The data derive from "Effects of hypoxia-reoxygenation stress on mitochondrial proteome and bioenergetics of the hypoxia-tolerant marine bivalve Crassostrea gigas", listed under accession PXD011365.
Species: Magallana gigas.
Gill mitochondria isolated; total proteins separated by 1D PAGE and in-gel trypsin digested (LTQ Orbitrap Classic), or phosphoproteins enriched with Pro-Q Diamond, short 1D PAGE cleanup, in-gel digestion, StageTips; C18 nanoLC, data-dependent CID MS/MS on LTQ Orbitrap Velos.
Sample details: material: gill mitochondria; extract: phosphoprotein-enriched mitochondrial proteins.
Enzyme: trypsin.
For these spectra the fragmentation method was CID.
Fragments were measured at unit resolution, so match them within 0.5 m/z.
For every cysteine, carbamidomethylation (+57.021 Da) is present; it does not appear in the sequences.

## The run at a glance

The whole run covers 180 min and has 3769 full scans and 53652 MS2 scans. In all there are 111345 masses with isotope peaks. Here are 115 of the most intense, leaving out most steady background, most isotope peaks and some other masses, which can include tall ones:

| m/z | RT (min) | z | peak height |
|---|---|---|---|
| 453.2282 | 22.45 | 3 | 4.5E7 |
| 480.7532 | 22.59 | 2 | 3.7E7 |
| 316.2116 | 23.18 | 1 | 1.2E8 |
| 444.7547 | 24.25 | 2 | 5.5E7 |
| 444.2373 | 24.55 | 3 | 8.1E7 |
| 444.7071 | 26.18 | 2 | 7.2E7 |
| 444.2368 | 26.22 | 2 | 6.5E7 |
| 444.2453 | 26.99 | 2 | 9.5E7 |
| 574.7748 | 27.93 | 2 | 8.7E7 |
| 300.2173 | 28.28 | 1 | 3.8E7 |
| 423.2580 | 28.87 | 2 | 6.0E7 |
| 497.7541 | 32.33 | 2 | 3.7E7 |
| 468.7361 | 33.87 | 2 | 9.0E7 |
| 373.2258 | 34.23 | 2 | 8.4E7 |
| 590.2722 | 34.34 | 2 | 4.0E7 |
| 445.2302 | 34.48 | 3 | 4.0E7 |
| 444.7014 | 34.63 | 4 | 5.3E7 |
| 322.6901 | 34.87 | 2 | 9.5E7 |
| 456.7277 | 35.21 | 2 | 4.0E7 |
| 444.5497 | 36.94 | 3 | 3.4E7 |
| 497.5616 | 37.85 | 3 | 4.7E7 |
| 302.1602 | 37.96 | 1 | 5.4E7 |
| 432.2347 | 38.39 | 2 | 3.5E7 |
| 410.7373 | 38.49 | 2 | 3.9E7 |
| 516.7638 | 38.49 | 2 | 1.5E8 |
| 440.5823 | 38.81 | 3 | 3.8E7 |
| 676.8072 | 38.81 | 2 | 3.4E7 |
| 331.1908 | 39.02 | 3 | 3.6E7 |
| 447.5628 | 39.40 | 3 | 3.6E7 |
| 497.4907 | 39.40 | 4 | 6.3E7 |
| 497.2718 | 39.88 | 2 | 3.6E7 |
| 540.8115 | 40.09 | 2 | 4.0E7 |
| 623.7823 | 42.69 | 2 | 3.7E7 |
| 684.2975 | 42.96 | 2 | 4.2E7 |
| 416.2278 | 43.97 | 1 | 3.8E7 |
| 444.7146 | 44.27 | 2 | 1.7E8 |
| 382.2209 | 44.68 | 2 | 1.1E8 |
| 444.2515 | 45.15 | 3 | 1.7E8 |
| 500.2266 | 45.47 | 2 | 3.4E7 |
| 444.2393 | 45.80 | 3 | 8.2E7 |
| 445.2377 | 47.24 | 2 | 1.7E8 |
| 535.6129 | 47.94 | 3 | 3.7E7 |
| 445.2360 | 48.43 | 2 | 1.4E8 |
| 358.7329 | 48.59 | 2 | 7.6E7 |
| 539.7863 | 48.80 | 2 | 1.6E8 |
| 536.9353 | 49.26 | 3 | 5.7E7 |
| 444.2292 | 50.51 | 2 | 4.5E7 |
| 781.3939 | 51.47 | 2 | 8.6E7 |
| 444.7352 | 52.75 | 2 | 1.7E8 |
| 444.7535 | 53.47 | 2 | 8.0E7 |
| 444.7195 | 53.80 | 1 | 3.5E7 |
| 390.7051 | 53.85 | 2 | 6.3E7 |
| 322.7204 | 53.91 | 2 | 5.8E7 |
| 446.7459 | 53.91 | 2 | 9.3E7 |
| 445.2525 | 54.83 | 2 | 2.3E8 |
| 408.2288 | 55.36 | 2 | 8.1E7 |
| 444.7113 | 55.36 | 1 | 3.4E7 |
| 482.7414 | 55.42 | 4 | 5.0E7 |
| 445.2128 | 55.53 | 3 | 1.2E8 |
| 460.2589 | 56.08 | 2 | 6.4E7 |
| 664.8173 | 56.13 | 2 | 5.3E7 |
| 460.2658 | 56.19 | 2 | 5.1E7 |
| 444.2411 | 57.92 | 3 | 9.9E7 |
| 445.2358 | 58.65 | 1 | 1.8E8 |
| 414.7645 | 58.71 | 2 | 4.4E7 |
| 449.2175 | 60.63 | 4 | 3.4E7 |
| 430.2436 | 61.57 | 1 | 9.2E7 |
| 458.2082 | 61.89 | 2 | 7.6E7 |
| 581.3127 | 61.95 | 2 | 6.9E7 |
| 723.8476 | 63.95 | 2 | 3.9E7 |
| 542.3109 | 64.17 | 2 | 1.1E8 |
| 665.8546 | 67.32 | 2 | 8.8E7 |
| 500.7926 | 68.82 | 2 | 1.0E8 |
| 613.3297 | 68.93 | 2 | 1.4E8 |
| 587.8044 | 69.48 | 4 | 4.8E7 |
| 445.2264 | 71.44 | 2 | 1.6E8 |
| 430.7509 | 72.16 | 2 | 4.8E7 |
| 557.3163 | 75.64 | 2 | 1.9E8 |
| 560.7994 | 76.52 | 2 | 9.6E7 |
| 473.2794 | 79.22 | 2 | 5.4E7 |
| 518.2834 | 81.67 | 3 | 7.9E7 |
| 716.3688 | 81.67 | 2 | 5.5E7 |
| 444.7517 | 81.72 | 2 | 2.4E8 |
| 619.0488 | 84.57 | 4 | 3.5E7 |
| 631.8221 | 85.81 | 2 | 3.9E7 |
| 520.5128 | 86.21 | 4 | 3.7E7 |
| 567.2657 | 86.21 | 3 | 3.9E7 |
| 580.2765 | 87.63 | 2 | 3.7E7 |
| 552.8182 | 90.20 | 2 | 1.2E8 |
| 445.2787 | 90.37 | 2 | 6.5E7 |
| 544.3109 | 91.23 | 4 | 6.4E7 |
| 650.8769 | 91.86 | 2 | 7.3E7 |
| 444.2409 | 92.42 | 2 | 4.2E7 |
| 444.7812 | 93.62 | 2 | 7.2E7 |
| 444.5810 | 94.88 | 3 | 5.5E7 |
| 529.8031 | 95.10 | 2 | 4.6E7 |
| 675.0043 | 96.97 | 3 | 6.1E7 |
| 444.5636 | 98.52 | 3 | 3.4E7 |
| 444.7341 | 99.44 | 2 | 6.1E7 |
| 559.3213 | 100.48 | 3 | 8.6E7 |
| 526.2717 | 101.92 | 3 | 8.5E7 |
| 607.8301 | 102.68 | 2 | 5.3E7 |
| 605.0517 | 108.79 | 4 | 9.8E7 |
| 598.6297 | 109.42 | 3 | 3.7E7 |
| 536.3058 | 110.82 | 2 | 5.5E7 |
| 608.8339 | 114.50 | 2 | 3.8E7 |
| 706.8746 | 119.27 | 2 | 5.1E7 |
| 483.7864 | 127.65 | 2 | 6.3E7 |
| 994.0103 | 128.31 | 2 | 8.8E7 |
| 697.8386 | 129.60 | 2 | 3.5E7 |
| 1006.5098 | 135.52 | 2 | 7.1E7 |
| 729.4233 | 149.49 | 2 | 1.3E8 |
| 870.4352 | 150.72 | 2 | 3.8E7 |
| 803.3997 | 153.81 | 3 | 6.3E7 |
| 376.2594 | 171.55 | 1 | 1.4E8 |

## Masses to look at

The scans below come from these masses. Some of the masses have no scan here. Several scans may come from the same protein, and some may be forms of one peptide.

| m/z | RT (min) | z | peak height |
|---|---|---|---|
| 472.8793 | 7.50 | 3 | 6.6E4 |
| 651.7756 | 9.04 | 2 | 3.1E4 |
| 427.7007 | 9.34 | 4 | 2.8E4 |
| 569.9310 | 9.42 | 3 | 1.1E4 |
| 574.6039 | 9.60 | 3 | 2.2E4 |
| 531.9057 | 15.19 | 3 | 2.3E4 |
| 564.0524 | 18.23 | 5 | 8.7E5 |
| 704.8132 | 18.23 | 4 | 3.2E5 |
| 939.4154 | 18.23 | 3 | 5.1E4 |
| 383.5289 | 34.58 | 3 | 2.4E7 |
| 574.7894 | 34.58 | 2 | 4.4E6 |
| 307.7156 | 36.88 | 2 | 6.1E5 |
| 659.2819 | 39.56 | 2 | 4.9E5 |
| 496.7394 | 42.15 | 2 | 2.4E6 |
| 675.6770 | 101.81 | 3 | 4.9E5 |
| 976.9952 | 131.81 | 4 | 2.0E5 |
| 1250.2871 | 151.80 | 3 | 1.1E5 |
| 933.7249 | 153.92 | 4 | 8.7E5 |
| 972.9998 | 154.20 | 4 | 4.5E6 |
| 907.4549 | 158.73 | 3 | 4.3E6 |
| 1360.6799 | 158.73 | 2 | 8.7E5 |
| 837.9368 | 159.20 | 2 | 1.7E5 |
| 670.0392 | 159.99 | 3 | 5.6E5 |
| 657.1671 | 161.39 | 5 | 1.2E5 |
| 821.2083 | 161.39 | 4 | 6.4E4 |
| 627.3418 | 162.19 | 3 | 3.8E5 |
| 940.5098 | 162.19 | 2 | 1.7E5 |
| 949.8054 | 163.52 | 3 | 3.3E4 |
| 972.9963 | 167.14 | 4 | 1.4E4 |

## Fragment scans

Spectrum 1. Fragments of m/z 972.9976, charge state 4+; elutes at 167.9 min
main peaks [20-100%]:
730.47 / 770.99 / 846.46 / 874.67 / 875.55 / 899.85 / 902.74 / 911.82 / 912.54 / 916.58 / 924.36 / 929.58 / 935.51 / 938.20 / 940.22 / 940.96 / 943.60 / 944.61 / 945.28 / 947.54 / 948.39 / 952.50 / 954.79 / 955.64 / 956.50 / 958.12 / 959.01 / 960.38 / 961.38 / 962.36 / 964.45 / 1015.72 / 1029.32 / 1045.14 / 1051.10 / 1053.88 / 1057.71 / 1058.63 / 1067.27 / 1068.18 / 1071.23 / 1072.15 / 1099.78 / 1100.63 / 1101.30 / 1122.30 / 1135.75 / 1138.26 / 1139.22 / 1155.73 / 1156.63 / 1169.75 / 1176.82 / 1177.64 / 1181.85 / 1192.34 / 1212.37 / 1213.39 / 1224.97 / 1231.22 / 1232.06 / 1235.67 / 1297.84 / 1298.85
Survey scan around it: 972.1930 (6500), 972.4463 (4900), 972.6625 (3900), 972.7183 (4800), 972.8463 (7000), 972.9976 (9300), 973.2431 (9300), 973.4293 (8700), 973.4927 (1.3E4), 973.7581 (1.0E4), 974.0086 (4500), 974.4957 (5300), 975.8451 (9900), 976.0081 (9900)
Leading candidate: unidentified

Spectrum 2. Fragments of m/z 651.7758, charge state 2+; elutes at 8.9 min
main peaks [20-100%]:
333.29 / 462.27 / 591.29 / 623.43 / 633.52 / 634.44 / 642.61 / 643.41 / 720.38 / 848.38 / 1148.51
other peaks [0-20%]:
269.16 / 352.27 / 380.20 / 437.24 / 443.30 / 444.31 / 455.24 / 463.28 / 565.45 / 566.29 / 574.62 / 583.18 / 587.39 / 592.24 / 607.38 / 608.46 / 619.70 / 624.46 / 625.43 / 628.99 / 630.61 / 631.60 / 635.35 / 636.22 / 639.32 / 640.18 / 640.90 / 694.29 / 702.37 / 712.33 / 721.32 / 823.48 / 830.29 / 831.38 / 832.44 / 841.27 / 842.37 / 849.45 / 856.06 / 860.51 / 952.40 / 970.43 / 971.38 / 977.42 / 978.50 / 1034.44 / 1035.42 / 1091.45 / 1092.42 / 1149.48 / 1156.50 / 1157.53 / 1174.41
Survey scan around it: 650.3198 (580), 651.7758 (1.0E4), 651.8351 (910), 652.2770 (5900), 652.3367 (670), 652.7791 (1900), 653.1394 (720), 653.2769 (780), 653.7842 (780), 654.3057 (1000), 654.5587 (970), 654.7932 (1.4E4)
Leading candidate: unassigned

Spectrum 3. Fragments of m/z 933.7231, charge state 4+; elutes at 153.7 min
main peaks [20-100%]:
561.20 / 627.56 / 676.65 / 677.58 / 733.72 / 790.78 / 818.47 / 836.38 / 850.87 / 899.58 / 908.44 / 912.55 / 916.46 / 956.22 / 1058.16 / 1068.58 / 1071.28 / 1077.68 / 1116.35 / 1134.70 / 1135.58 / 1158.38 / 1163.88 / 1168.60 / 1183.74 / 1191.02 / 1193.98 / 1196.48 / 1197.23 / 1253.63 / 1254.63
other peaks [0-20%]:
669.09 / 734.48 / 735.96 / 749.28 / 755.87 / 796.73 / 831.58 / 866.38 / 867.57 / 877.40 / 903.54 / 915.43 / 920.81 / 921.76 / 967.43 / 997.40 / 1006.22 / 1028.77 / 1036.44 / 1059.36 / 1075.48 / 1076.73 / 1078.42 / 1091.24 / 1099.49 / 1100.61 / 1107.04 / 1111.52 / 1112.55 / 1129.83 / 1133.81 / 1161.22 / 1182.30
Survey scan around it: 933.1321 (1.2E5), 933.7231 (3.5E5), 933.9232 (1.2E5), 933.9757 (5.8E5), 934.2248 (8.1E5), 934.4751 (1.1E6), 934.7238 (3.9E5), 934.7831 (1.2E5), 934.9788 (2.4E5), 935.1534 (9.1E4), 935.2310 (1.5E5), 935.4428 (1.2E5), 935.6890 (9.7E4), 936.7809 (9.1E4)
Leading candidate: ELPDEDKIELAVINPAYVMGPVINGSMSTSSEVVK
Probability: 0.99
Next best: none in contention
Marked peaks: y5 at 561.20 | b11^2+ at 627.56 | b13^2+ at 733.72 | y7 at 749.28 | b14^2+ at 790.78 | y8-18 at 818.47 | y8 at 836.38 | b17^2+ at 956.22 | y9 at 967.43 | y20^2+ at 1028.77 | b19^2+ at 1071.28 | b20^2+ at 1099.49 | y11 at 1111.52 | y33^3+ at 1163.88 | y23^2+ at 1191.02 | b11 at 1253.63 | b23^2+ at 1254.63

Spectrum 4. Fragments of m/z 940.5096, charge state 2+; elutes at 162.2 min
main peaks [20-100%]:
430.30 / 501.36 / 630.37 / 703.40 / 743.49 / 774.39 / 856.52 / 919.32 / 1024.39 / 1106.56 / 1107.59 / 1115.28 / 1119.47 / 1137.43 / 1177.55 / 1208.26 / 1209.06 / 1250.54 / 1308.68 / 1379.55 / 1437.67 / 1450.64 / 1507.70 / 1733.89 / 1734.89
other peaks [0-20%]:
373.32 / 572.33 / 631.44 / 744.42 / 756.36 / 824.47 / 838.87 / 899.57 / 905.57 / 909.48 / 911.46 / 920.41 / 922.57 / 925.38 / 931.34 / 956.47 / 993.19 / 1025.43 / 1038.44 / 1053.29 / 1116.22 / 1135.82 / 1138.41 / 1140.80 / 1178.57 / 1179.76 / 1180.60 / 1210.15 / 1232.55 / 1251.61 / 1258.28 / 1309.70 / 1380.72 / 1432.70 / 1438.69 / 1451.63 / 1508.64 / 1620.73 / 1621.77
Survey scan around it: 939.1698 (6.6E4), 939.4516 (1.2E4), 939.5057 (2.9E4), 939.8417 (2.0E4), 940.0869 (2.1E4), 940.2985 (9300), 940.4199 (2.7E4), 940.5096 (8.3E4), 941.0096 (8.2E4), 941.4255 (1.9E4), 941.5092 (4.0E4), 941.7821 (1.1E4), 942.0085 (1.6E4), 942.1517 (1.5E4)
Leading candidate: DTLIEMAYSLIEAGLIK
Probability: 0.99
Next best: none in contention
Marked peaks: y3 at 373.32 | y4 at 430.30 | y5 at 501.36 | b5 at 572.33 | y6 at 630.37 | y6 isotope at 631.44 | b6 at 703.40 | y7 at 743.49 | y7 isotope at 744.42 | b7-18 at 756.36 | b7 at 774.39 | y8 at 856.52 | b8-18 at 919.32 | b8-18 isotope at 920.41 | precursor-18^2+ at 931.34 | b9 at 1024.39 | b9 isotope at 1025.43 | y10 at 1106.56 | y10 isotope at 1107.59 | b10-18 at 1119.47 | b10 at 1137.43 | b10 isotope at 1138.41 | y11 at 1177.55 | y11 isotope at 1178.57 | b11-18 at 1232.55 | b11 at 1250.54 | b11 isotope at 1251.61 | y12 at 1308.68 | y12 isotope at 1309.70 | b12 at 1379.55 | b12 isotope at 1380.72 | b13-18 at 1432.70 | y13 at 1437.67 | y13 isotope at 1438.69 | b13 at 1450.64 | b13 isotope at 1451.63 | b14 at 1507.70 | b14 isotope at 1508.64 | b15 at 1620.73 | b15 isotope at 1621.77 | b16 at 1733.89 | b16 isotope at 1734.89

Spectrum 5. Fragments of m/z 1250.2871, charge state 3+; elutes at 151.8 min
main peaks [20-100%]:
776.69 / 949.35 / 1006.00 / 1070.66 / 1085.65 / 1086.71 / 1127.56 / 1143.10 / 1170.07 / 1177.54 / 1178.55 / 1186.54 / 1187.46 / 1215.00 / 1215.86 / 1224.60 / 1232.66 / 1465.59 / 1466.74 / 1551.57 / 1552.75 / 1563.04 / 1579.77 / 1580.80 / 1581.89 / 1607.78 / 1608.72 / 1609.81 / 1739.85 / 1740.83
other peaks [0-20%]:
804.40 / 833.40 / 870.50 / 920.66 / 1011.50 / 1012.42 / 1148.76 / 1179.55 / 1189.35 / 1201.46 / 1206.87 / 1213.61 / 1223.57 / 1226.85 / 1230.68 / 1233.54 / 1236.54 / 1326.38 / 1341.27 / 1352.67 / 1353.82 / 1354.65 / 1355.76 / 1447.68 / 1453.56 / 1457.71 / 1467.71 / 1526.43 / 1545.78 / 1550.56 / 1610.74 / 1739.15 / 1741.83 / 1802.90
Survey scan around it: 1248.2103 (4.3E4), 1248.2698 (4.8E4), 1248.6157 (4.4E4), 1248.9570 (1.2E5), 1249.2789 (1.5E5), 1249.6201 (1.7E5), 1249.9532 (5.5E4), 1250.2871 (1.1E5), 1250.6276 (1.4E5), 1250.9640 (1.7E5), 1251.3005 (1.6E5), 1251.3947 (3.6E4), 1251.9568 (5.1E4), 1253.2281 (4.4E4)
Leading candidate: ELPDEDKIELAVINPAYVMGPVIN(deam)GSM(ox)STSSEVVK
Probability: 0.70
Next best: none in contention
Marked peaks: y17^2+ at 870.50 | b18^2+ at 1006.00 | y21^2+ at 1085.65 | y11 at 1127.56 | y12-18 at 1224.60 | b11-17 at 1236.54 | b12 at 1352.67 | b12 isotope at 1353.82 | y13 at 1355.76 | b13-18 at 1447.68 | b27^2+ at 1457.71 | b13 at 1465.59 | b13 isotope at 1466.74 | y15 or b29^2+ at 1551.57 | b14 at 1579.77 | b14 isotope at 1580.80 | y16 at 1608.72 | y16 isotope at 1609.81 | y17 at 1739.85 | y17 isotope at 1740.83

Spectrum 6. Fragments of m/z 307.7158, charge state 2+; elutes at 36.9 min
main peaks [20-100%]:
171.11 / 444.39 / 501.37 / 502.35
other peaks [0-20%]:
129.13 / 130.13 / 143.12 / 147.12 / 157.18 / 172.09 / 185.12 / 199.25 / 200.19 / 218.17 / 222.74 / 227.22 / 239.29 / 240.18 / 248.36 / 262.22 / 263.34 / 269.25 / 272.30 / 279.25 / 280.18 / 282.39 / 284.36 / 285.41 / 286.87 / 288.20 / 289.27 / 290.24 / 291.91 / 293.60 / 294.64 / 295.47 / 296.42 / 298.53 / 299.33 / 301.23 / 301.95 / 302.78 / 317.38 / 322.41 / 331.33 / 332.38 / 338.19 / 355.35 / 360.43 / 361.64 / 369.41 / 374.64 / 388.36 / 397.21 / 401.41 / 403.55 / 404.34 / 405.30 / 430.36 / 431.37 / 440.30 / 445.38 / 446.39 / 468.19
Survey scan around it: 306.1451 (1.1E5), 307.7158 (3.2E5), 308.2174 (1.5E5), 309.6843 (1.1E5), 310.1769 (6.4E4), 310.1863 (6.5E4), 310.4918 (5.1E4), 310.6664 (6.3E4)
Leading candidate: none found

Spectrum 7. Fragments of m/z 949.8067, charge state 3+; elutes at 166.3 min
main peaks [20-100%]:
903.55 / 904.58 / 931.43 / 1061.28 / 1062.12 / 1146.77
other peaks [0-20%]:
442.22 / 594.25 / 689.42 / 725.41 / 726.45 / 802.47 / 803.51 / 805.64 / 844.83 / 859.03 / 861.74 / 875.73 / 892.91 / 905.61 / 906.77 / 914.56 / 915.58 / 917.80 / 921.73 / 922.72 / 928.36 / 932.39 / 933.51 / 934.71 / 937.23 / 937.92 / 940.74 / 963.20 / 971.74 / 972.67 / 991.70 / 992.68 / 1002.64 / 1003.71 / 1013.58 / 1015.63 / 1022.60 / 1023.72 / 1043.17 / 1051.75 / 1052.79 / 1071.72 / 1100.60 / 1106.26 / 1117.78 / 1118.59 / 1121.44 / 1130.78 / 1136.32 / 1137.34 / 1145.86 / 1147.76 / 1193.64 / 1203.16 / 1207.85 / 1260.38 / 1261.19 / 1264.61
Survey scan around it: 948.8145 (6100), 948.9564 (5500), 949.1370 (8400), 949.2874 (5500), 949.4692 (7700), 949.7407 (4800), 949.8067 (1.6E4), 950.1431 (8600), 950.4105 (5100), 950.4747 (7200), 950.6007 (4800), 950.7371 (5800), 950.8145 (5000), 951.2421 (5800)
Leading candidate: unassigned

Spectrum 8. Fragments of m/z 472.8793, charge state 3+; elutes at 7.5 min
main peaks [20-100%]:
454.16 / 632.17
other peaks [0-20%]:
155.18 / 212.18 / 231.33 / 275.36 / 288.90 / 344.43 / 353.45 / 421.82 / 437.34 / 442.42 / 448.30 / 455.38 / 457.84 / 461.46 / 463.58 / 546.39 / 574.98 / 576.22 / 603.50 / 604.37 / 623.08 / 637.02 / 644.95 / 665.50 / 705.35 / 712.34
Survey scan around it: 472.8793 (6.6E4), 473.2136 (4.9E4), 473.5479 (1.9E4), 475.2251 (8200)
Leading candidate: GPGGGEQEEDGEKK
Probability: 0.99
Next best: none in contention
Marked peaks: b2 at 155.18 | y2 at 275.36 | y13^3+ at 454.16 | y4 at 461.46 | y10^2+ at 574.98 | y11^2+ at 603.50 | y12-18^2+ at 623.08 | y12^2+ at 632.17

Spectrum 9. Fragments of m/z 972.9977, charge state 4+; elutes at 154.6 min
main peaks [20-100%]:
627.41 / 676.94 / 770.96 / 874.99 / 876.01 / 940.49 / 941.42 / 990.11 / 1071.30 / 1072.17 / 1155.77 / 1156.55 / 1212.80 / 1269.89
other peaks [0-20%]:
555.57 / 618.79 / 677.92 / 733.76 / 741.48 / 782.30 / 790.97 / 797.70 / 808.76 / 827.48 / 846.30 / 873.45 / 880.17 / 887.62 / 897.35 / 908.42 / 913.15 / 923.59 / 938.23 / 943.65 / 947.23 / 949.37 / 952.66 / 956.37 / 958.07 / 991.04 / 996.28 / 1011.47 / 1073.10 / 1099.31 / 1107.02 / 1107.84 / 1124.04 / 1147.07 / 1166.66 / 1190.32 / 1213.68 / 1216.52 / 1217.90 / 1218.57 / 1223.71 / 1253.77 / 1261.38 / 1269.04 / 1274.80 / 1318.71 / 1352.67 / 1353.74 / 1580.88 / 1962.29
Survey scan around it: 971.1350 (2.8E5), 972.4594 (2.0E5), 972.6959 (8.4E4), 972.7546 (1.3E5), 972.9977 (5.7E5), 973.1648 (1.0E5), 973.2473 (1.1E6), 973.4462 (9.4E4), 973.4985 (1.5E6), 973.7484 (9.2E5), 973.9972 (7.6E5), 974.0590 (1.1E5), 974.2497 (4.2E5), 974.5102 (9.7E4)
Relative to scan 3, this peptide measures about 157.10 Da heavier. Shared peaks include scan 3's b11, b13^2+, b19^2+ and b20^2+. Shifted by that mass, divided by the ion's charge: that scan's y20^2+ to 1107.02 (y21^2+ here), y33^3+ to 1216.52 (y34^3+ here).
Leading candidate: ELPDEDKIELAVINPAYVMGPVIN(deam)GSMSTSSEVVKR
Probability: 0.75
Next best: none in contention
Marked peaks: b11^2+ or y18^3+ at 627.41 | b12^2+ at 676.94 | b13^2+ at 733.76 | y22^3+ at 770.96 | b7 at 827.48 | y8-18 at 887.62 | b8-17 at 923.59 | b8 or y18^2+ at 940.49 | y19^2+ at 990.11 | b19^2+ at 1071.30 | b20^2+ at 1099.31 | y21^2+ at 1107.02 | y22^2+ at 1155.77 | y23^2+ at 1212.80 | y34^3+ at 1216.52 | b11 at 1253.77 | y24^2+ at 1269.04 | y25^2+ at 1318.71 | b12 at 1352.67

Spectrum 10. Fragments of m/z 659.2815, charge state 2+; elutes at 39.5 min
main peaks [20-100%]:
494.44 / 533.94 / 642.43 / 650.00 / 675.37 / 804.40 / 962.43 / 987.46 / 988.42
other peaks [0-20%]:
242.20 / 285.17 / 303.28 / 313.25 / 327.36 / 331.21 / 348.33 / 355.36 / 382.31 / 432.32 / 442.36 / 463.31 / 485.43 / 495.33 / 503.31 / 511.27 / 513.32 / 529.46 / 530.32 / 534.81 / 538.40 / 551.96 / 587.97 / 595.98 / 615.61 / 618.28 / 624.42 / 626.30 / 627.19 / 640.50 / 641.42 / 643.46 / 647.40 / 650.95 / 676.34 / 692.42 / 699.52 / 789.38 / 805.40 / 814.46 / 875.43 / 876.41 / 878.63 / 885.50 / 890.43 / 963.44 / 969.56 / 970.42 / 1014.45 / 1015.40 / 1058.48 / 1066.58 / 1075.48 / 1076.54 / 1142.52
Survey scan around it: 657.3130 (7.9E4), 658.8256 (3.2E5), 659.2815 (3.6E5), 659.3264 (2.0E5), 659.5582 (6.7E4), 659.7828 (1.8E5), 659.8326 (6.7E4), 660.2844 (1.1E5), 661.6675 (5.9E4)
Leading candidate: SN(deam)GAPTYYDSNK
Probability: 0.98
Next best: none in contention
Marked peaks: b3-18 at 242.20 | a4 at 303.28 | b4-18 at 313.25 | b4 at 331.21 | y3 at 348.33 | y4 at 463.31 | y8^2+ at 494.44 | b6-18 at 511.27 | y5 at 626.30 | y5 isotope at 627.19 | precursor-18^2+ at 650.00 | b7-17 at 675.37 | b7-17 isotope at 676.34 | b7 at 692.42 | y6 at 789.38 | y7 at 890.43 | y8-18 at 969.56 | y8 at 987.46 | y8 isotope at 988.42 | y9 at 1058.48

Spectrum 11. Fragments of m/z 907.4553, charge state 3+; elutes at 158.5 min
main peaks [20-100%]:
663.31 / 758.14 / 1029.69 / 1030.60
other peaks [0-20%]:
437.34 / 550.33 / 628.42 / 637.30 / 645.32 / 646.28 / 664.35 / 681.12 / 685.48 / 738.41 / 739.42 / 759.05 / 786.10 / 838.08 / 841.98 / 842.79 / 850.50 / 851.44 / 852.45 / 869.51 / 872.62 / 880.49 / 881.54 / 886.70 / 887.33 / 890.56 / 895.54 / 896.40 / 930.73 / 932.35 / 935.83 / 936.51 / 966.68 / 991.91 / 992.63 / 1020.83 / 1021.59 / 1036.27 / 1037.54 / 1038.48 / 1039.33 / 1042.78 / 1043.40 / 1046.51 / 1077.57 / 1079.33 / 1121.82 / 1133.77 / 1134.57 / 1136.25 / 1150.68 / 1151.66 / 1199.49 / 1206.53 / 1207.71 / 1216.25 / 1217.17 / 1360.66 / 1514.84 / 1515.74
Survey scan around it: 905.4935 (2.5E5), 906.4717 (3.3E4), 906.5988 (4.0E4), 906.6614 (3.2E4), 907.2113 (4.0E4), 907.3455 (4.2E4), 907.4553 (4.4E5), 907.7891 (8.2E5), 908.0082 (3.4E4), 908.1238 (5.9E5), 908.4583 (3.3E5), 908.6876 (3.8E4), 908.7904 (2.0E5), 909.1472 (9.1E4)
Leading candidate: TQGYNVPTANCPGPILWLTSLFDR
Probability: 0.99
Next best: none in contention
Marked peaks: y3 at 437.34 | y4 at 550.33 | y5 at 637.30 | b6-18 at 645.32 | b6-17 at 646.28 | b6 at 663.31 | b6 isotope at 664.35 | y6 at 738.41 | y6 isotope at 739.42 | y13^2+ at 758.14 | y14^2+ at 838.08 | y7 at 851.44 | y7 isotope at 852.45 | y16^2+ at 930.73 | y18^2+ at 1029.69 | y8 at 1037.54 | b19^2+ at 1042.78 | b10 at 1046.51 | b21-18^2+ at 1133.77 | y20^2+ at 1136.25 | y9 at 1150.68 | y9 isotope at 1151.66 | b11 at 1206.53 | b11 isotope at 1207.71 | b22^2+ at 1216.25 | y13 at 1514.84 | y13 isotope at 1515.74

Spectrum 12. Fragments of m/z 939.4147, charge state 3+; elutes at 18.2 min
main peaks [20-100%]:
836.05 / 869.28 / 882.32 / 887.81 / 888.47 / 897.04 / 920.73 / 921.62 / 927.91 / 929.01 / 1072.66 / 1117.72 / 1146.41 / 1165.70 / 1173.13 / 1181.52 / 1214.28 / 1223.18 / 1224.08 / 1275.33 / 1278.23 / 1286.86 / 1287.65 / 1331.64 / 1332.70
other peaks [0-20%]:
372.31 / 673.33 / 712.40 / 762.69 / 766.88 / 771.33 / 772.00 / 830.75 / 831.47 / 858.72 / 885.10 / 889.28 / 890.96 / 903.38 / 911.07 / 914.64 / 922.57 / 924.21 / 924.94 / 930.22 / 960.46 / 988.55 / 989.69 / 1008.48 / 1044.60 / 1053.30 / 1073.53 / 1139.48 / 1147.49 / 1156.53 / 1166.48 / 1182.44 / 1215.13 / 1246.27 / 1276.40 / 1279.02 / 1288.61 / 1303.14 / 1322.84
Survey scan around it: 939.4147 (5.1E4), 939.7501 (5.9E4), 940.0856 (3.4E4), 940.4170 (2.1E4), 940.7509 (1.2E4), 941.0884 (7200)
Leading candidate: no peptide assigned

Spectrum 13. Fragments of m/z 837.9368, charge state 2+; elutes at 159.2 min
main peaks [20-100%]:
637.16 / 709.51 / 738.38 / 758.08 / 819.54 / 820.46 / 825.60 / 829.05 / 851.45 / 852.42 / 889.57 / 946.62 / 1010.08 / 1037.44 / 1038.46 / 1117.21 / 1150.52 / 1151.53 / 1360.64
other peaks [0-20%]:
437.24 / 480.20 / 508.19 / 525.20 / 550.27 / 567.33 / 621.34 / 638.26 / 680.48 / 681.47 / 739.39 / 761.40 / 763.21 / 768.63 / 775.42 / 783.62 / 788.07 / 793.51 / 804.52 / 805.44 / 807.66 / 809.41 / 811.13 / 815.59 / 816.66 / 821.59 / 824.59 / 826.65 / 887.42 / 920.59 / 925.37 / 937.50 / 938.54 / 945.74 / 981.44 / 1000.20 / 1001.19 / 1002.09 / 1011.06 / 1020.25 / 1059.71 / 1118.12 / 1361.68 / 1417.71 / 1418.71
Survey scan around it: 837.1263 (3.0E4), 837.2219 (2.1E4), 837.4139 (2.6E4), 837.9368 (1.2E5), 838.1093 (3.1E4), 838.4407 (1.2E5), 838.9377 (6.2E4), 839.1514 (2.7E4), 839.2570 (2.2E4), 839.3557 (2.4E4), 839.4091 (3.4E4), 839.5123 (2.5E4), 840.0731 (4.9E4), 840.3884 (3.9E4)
Relative to scan 11, the neutral mass is about 1045.49 Da lighter. Recurring here: scan 11's y3, y4, y5, y6, y7, y8, y9 and y13^2+.
Leading candidate: CPGPILWLTSLFDR
Probability: 0.99
Next best: none in contention
Marked peaks: y3 at 437.24 | b5 at 525.20 | y4 at 550.27 | y5 at 637.16 | b6 at 638.26 | y12^2+ at 709.51 | y6 at 738.38 | y6 isotope at 739.39 | y13^2+ at 758.08 | precursor-18^2+ at 829.05 | y7 at 851.45 | y7 isotope at 852.42 | b8 at 937.50 | b8 isotope at 938.54 | y8 at 1037.44 | y9 at 1150.52 | y9 isotope at 1151.53 | y11 at 1360.64 | y11 isotope at 1361.68 | y12 at 1417.71 | y12 isotope at 1418.71

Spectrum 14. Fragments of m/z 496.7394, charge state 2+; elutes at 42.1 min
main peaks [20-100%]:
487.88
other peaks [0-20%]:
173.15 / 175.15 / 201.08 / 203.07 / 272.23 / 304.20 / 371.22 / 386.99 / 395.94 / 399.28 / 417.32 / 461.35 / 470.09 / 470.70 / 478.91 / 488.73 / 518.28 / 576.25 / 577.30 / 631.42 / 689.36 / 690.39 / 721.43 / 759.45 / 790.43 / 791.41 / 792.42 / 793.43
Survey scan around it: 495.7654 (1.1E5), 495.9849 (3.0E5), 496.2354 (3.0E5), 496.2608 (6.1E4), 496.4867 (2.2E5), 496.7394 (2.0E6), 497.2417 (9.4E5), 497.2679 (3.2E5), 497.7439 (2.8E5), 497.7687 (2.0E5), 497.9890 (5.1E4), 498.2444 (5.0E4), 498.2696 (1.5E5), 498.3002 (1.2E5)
Leading candidate: AMTLDDAAGK
Probability: 0.90
Next best: none in contention
Marked peaks: a2 at 175.15 | b2 at 203.07 | y8^2+ at 395.94 | precursor-18^2+ at 487.88 | y6 at 576.25 | y6 isotope at 577.30 | y7 at 689.36 | y7 isotope at 690.39 | y8 at 790.43 | y8 isotope at 791.41

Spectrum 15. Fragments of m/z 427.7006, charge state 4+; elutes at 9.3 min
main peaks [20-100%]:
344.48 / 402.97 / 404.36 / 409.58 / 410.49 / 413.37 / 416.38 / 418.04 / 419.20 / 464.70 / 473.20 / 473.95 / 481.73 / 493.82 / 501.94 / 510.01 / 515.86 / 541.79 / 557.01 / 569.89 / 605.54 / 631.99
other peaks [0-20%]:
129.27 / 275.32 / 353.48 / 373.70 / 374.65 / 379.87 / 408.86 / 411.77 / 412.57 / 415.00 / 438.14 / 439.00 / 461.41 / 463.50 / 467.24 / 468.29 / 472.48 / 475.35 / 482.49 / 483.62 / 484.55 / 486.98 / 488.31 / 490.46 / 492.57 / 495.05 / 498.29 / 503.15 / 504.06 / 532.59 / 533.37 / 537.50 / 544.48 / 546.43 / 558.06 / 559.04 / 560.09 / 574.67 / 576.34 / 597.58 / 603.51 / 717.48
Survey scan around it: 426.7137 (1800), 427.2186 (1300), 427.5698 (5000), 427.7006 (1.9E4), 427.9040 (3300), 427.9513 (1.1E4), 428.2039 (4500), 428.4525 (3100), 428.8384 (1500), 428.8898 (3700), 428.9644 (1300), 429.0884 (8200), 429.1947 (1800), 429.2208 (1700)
Against scan 8, the neutral mass is about 291.16 Da heavier. Recurring here: scan 8's y2, y4, y10^2+, y11^2+ and y12^2+.
Leading candidate: YKGPGGGEQEEDGEKK
Probability: 0.99
Next best: none in contention
Marked peaks: y2 at 275.32 | b8^2+ at 373.70 | y3 at 404.36 | y4 at 461.41 | y14^3+ at 473.20 | y8^2+ at 481.73 | b10^2+ at 501.94 | y15^3+ at 515.86 | y9^2+ at 546.43 | y10^2+ at 574.67 | y5 at 576.34 | y11^2+ at 603.51 | y12^2+ at 631.99 | b14^2+ at 717.48

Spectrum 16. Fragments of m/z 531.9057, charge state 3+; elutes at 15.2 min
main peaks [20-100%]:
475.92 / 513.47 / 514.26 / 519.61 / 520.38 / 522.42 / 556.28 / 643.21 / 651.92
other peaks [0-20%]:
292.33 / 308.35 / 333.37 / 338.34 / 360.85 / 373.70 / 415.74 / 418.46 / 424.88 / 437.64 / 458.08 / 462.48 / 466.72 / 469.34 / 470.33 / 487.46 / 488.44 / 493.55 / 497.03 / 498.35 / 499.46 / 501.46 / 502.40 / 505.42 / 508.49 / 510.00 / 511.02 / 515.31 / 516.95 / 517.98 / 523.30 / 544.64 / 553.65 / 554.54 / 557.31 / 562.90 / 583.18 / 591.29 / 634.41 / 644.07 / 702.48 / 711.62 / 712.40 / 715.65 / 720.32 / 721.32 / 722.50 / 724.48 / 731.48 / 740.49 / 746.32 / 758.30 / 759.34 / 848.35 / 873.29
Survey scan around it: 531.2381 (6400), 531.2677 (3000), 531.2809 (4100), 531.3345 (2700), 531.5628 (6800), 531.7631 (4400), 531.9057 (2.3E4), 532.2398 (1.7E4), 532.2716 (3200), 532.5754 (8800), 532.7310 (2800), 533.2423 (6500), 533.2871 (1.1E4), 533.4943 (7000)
Leading candidate: unidentified

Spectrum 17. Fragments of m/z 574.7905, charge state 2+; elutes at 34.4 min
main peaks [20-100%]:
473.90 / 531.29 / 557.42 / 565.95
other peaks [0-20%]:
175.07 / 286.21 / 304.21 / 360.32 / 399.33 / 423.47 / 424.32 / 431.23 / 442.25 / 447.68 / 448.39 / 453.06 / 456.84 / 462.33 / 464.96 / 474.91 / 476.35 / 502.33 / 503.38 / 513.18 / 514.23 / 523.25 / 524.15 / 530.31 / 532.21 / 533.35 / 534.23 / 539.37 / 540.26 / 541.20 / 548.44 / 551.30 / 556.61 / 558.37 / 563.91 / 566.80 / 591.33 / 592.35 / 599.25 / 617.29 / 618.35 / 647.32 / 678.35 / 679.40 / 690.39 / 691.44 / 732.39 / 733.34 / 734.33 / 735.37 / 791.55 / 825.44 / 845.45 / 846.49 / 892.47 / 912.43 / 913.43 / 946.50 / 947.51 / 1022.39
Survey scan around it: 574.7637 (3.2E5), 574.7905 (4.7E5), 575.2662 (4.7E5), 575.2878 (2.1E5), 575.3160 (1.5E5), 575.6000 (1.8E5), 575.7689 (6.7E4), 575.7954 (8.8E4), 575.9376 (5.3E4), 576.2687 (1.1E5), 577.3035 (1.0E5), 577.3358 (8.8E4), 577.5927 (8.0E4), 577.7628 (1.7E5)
Relative to scan 14, this peptide measures about 156.10 Da heavier. Moved by the same mass, divided by the ion's charge: scan 14's y6 to 732.39 (y7 here), y7 to 845.45 (y8 here), y8^2+ to 473.90 (y9^2+ here).
Leading candidate: AMTLDDAAGKR
Probability: 0.99
Next best: none in contention
Marked peaks: b3 at 304.21 | y4 at 431.23 | y9^2+ at 473.90 | y5 at 502.33 | y5 isotope at 503.38 | b5 at 532.21 | y10^2+ at 539.37 | precursor-18^2+ at 565.95 | y6 at 617.29 | y6 isotope at 618.35 | b6 at 647.32 | y7 at 732.39 | y7 isotope at 733.34 | y8 at 845.45

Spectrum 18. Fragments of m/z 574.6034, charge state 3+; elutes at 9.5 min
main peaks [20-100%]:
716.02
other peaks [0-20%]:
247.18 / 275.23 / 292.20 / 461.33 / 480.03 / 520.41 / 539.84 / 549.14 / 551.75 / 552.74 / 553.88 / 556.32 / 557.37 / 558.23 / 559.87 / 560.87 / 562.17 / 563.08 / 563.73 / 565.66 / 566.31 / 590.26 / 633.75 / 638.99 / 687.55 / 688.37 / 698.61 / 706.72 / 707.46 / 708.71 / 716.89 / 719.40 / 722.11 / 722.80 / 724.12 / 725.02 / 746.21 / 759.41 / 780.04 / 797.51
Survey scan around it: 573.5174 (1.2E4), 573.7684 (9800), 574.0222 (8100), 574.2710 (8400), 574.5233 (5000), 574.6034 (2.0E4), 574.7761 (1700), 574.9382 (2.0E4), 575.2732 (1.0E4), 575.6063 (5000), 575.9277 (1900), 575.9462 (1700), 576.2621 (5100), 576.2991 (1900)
Leading candidate: not identified

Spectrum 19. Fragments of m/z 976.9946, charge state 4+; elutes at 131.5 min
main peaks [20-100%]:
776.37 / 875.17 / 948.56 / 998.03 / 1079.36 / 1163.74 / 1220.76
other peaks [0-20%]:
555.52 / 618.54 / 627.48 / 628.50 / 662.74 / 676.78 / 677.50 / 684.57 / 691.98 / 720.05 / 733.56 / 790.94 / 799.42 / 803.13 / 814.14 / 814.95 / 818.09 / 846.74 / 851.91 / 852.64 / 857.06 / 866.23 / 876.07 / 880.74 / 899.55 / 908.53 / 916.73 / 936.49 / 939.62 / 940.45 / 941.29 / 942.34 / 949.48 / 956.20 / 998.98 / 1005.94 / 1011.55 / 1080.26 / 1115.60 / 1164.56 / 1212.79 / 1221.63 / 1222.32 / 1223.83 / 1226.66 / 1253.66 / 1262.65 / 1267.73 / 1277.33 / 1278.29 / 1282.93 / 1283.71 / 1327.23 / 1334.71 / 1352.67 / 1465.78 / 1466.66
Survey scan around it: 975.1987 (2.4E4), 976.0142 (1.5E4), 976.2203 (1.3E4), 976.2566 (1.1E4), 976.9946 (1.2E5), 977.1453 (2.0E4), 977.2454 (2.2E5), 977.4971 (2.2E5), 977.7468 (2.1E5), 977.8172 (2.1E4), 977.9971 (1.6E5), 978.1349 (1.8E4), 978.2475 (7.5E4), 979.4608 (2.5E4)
Against scan 3, the neutral mass is about 173.09 Da heavier. Shared peaks include scan 3's b11, b11^2+ and b13^2+. Shifted by that mass, divided by the ion's charge: that scan's y23^2+ to 1277.33 (y24^2+ here).
Leading candidate: ELPDEDKIELAVINPAYVM(ox)GPVIN(deam)GSMSTSSEVVKR
Probability: 0.70
Next best: ELPDEDKIELAVINPAYVMGPVIN(deam)GSM(ox)STSSEVVKR 0.05
Marked peaks under the best match: b11^2+ at 627.48 | b12^2+ at 676.78 | b13^2+ at 733.56 | y22^3+ at 776.37 | y23^3+ at 814.14 | y17^2+ at 875.17 | b8 at 940.45 | y18^2+ at 948.56 | y19^2+ at 998.03 | b19^2+ or y20^2+ at 1079.36 | y22^2+ at 1163.74 | y23^2+ at 1220.76 | b11 at 1253.66 | y12 at 1267.73 | y24^2+ at 1277.33 | b12-18 at 1334.71 | b12 at 1352.67 | b13 at 1465.78 | b13 isotope at 1466.66

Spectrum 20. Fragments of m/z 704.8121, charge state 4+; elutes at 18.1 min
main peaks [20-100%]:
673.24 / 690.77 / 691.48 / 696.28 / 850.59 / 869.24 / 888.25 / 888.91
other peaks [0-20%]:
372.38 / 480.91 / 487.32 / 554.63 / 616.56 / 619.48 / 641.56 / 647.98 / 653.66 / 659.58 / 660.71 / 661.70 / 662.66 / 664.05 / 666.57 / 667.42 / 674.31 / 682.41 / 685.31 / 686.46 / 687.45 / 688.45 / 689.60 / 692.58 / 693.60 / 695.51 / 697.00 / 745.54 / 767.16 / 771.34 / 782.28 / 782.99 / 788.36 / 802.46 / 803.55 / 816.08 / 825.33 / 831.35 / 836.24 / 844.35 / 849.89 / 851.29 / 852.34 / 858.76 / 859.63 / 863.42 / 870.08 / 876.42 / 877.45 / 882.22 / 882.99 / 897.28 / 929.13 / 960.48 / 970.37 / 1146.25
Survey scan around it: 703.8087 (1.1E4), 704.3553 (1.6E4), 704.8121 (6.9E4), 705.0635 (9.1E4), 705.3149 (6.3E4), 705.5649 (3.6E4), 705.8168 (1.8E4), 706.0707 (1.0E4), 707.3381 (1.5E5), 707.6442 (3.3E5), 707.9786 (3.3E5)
Leading candidate: GPGGGEQEED(me)GEKKEEGEGTEGEDKPK
Probability: 0.30
Next best: GPGGGEQEE(me)DGEKKEEGEGTEGEDKPK 0.20; GPGGGEQE(me)EDGEKKEEGEGTEGEDKPK 0.15; GPGGGE(me)QEEDGEKKEEGEGTEGEDKPK 0.15
Marked peaks under the best match: y3 at 372.38 | y4 at 487.32 | y15^3+ at 554.63 | y17^3+ or y5 at 616.56 | y18^3+ at 659.58 | y6 at 673.24 | y6 isotope at 674.31 | y21^3+ at 788.36 | y7 at 802.46 | y15^2+ or y22^3+ at 831.35 | b25^3+ at 858.76 | y24^3+ at 869.24 | y25^3+ at 888.25 | b18^2+ at 929.13 | y9 at 960.48 | b10 at 970.37

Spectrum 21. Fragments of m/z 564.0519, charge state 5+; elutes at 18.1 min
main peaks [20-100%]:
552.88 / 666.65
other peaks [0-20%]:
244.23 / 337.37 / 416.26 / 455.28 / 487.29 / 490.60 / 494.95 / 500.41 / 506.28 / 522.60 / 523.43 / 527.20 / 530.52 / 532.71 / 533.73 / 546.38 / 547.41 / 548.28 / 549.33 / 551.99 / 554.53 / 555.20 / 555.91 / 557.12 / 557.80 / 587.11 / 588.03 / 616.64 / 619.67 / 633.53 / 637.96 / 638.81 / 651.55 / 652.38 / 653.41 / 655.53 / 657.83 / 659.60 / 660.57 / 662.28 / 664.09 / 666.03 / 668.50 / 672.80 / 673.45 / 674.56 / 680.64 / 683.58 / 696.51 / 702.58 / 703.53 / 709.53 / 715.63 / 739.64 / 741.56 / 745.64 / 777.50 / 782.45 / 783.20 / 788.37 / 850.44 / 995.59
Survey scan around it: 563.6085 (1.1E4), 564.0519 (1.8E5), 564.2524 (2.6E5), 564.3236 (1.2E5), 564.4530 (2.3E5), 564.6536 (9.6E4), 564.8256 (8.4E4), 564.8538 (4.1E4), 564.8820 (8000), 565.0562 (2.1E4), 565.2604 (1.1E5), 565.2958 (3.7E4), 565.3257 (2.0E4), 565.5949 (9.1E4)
Leading candidate: no reliable match

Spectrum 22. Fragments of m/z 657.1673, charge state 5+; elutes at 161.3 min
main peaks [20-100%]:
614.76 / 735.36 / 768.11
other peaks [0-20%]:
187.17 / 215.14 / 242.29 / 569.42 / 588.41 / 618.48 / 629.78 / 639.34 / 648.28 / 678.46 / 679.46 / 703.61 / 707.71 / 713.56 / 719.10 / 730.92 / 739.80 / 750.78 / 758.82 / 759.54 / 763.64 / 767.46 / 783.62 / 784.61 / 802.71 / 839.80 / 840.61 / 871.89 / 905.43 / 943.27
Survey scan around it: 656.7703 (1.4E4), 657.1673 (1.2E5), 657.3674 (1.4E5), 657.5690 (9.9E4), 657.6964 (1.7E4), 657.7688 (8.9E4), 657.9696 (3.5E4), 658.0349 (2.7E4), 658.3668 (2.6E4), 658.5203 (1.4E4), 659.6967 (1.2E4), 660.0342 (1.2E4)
Leading candidate: DVLQITPHEIKDTLIEMAYSLIEAGLIKK
Probability: 0.90
Next best: none in contention
Marked peaks: b2 at 215.14 | y6 at 629.78 | y13^2+ at 719.10 | a7 at 739.80 | y7 at 758.82 | y14^2+ at 783.62 | y8 at 871.89 | y25^3+ at 943.27

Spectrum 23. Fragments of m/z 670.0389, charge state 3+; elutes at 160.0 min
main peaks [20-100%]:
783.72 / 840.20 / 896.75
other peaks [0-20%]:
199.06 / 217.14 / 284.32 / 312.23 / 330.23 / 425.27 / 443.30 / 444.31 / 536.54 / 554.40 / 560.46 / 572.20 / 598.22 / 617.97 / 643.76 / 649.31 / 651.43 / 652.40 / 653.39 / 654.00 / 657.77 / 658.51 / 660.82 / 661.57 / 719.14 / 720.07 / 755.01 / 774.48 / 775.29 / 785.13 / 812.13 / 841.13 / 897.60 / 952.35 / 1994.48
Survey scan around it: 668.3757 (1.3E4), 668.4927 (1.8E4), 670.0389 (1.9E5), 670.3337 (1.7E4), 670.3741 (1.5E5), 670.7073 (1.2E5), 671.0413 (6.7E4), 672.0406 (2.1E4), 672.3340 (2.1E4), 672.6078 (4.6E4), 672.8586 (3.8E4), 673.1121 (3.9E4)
Leading candidate: DTLIEMAYSLIEAGLIKK
Probability: 0.90
Next best: none in contention
Marked peaks: b2 at 217.14 | b3-18 at 312.23 | b3 at 330.23 | b4 at 443.30 | b4 isotope at 444.31 | y16^3+ at 598.22 | y11^2+ at 617.97 | y13^2+ at 719.14 | b7 at 774.48 | y14-17^2+ at 775.29 | y14^2+ at 783.72 | y15^2+ at 840.20 | y16^2+ at 896.75

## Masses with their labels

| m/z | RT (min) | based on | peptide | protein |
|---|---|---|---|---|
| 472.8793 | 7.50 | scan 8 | GPGGGEQEEDGEKK | NAD-dependent epimerase/dehydratase domain-containing protein (A0A8W8IFN0) |
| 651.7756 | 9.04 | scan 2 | unlabelled | - |
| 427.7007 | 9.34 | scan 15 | YKGPGGGEQEEDGEKK | NAD-dependent epimerase/dehydratase domain-containing protein (A0A8W8IFN0) |
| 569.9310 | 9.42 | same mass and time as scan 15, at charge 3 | YKGPGGGEQEEDGEKK | NAD-dependent epimerase/dehydratase domain-containing protein (A0A8W8IFN0) |
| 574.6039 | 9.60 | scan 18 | unlabelled | - |
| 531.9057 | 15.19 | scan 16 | unlabelled | - |
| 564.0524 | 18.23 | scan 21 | unlabelled | - |
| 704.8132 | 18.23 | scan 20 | GPGGGEQEED(me)GEKKEEGEGTEGEDKPK (only a guess) | NAD-dependent epimerase/dehydratase domain-containing protein (A0A8W8IFN0), if the peptide is right |
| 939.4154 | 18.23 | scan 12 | unlabelled | - |
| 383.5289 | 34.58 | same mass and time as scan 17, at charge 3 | AMTLDDAAGKR | NAD-dependent epimerase/dehydratase domain-containing protein (A0A8W8IFN0) |
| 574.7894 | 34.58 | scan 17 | AMTLDDAAGKR | NAD-dependent epimerase/dehydratase domain-containing protein (A0A8W8IFN0) |
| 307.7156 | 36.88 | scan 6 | unlabelled | - |
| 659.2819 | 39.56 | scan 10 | SN(deam)GAPTYYDSNK | Dual oxidase maturation factor 1 (A0A8W8INN9) |
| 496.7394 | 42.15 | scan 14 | AMTLDDAAGK | NAD-dependent epimerase/dehydratase domain-containing protein (A0A8W8IFN0) |
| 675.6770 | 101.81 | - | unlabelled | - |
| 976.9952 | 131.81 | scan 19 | ELPDEDKIELAVINPAYVM(ox)GPVIN(deam)GSMSTSSEVVKR (uncertain) | NAD-dependent epimerase/dehydratase domain-containing protein (A0A8W8IFN0), if the peptide is right |
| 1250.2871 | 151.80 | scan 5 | ELPDEDKIELAVINPAYVMGPVIN(deam)GSM(ox)STSSEVVK (uncertain) | NAD-dependent epimerase/dehydratase domain-containing protein (A0A8W8IFN0), if the peptide is right |
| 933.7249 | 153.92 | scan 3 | ELPDEDKIELAVINPAYVMGPVINGSMSTSSEVVK | NAD-dependent epimerase/dehydratase domain-containing protein (A0A8W8IFN0) |
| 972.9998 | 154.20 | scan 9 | ELPDEDKIELAVINPAYVMGPVIN(deam)GSMSTSSEVVKR (uncertain) | NAD-dependent epimerase/dehydratase domain-containing protein (A0A8W8IFN0), if the peptide is right |
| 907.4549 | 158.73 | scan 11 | TQGYNVPTANCPGPILWLTSLFDR | NAD-dependent epimerase/dehydratase domain-containing protein (A0A8W8IFN0) |
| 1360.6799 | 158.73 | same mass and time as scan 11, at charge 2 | TQGYNVPTANCPGPILWLTSLFDR | NAD-dependent epimerase/dehydratase domain-containing protein (A0A8W8IFN0) |
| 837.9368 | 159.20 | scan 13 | CPGPILWLTSLFDR | NAD-dependent epimerase/dehydratase domain-containing protein (A0A8W8IFN0) |
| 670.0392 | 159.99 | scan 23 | DTLIEMAYSLIEAGLIKK | NAD-dependent epimerase/dehydratase domain-containing protein (A0A8W8IFN0) |
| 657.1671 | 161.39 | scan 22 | DVLQITPHEIKDTLIEMAYSLIEAGLIKK | NAD-dependent epimerase/dehydratase domain-containing protein (A0A8W8IFN0) |
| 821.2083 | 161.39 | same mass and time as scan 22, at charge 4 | DVLQITPHEIKDTLIEMAYSLIEAGLIKK | NAD-dependent epimerase/dehydratase domain-containing protein (A0A8W8IFN0) |
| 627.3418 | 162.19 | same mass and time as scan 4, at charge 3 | DTLIEMAYSLIEAGLIK | NAD-dependent epimerase/dehydratase domain-containing protein (A0A8W8IFN0) |
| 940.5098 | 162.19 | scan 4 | DTLIEMAYSLIEAGLIK | NAD-dependent epimerase/dehydratase domain-containing protein (A0A8W8IFN0) |
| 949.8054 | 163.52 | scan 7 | unlabelled | - |
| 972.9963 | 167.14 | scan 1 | unlabelled | - |

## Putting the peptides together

- Scans 3, 4, 8, 11, 13, 14, 15, 17, 22 and 23: 10 peptides of NAD-dependent epimerase/dehydratase domain-containing protein (A0A8W8IFN0, Magallana gigas). These scans cover residues 282-316, 346-356, 379-402, 424-452 and 456-471 of its 550 residues. Scans 5, 9, 19 and 20 may belong here too.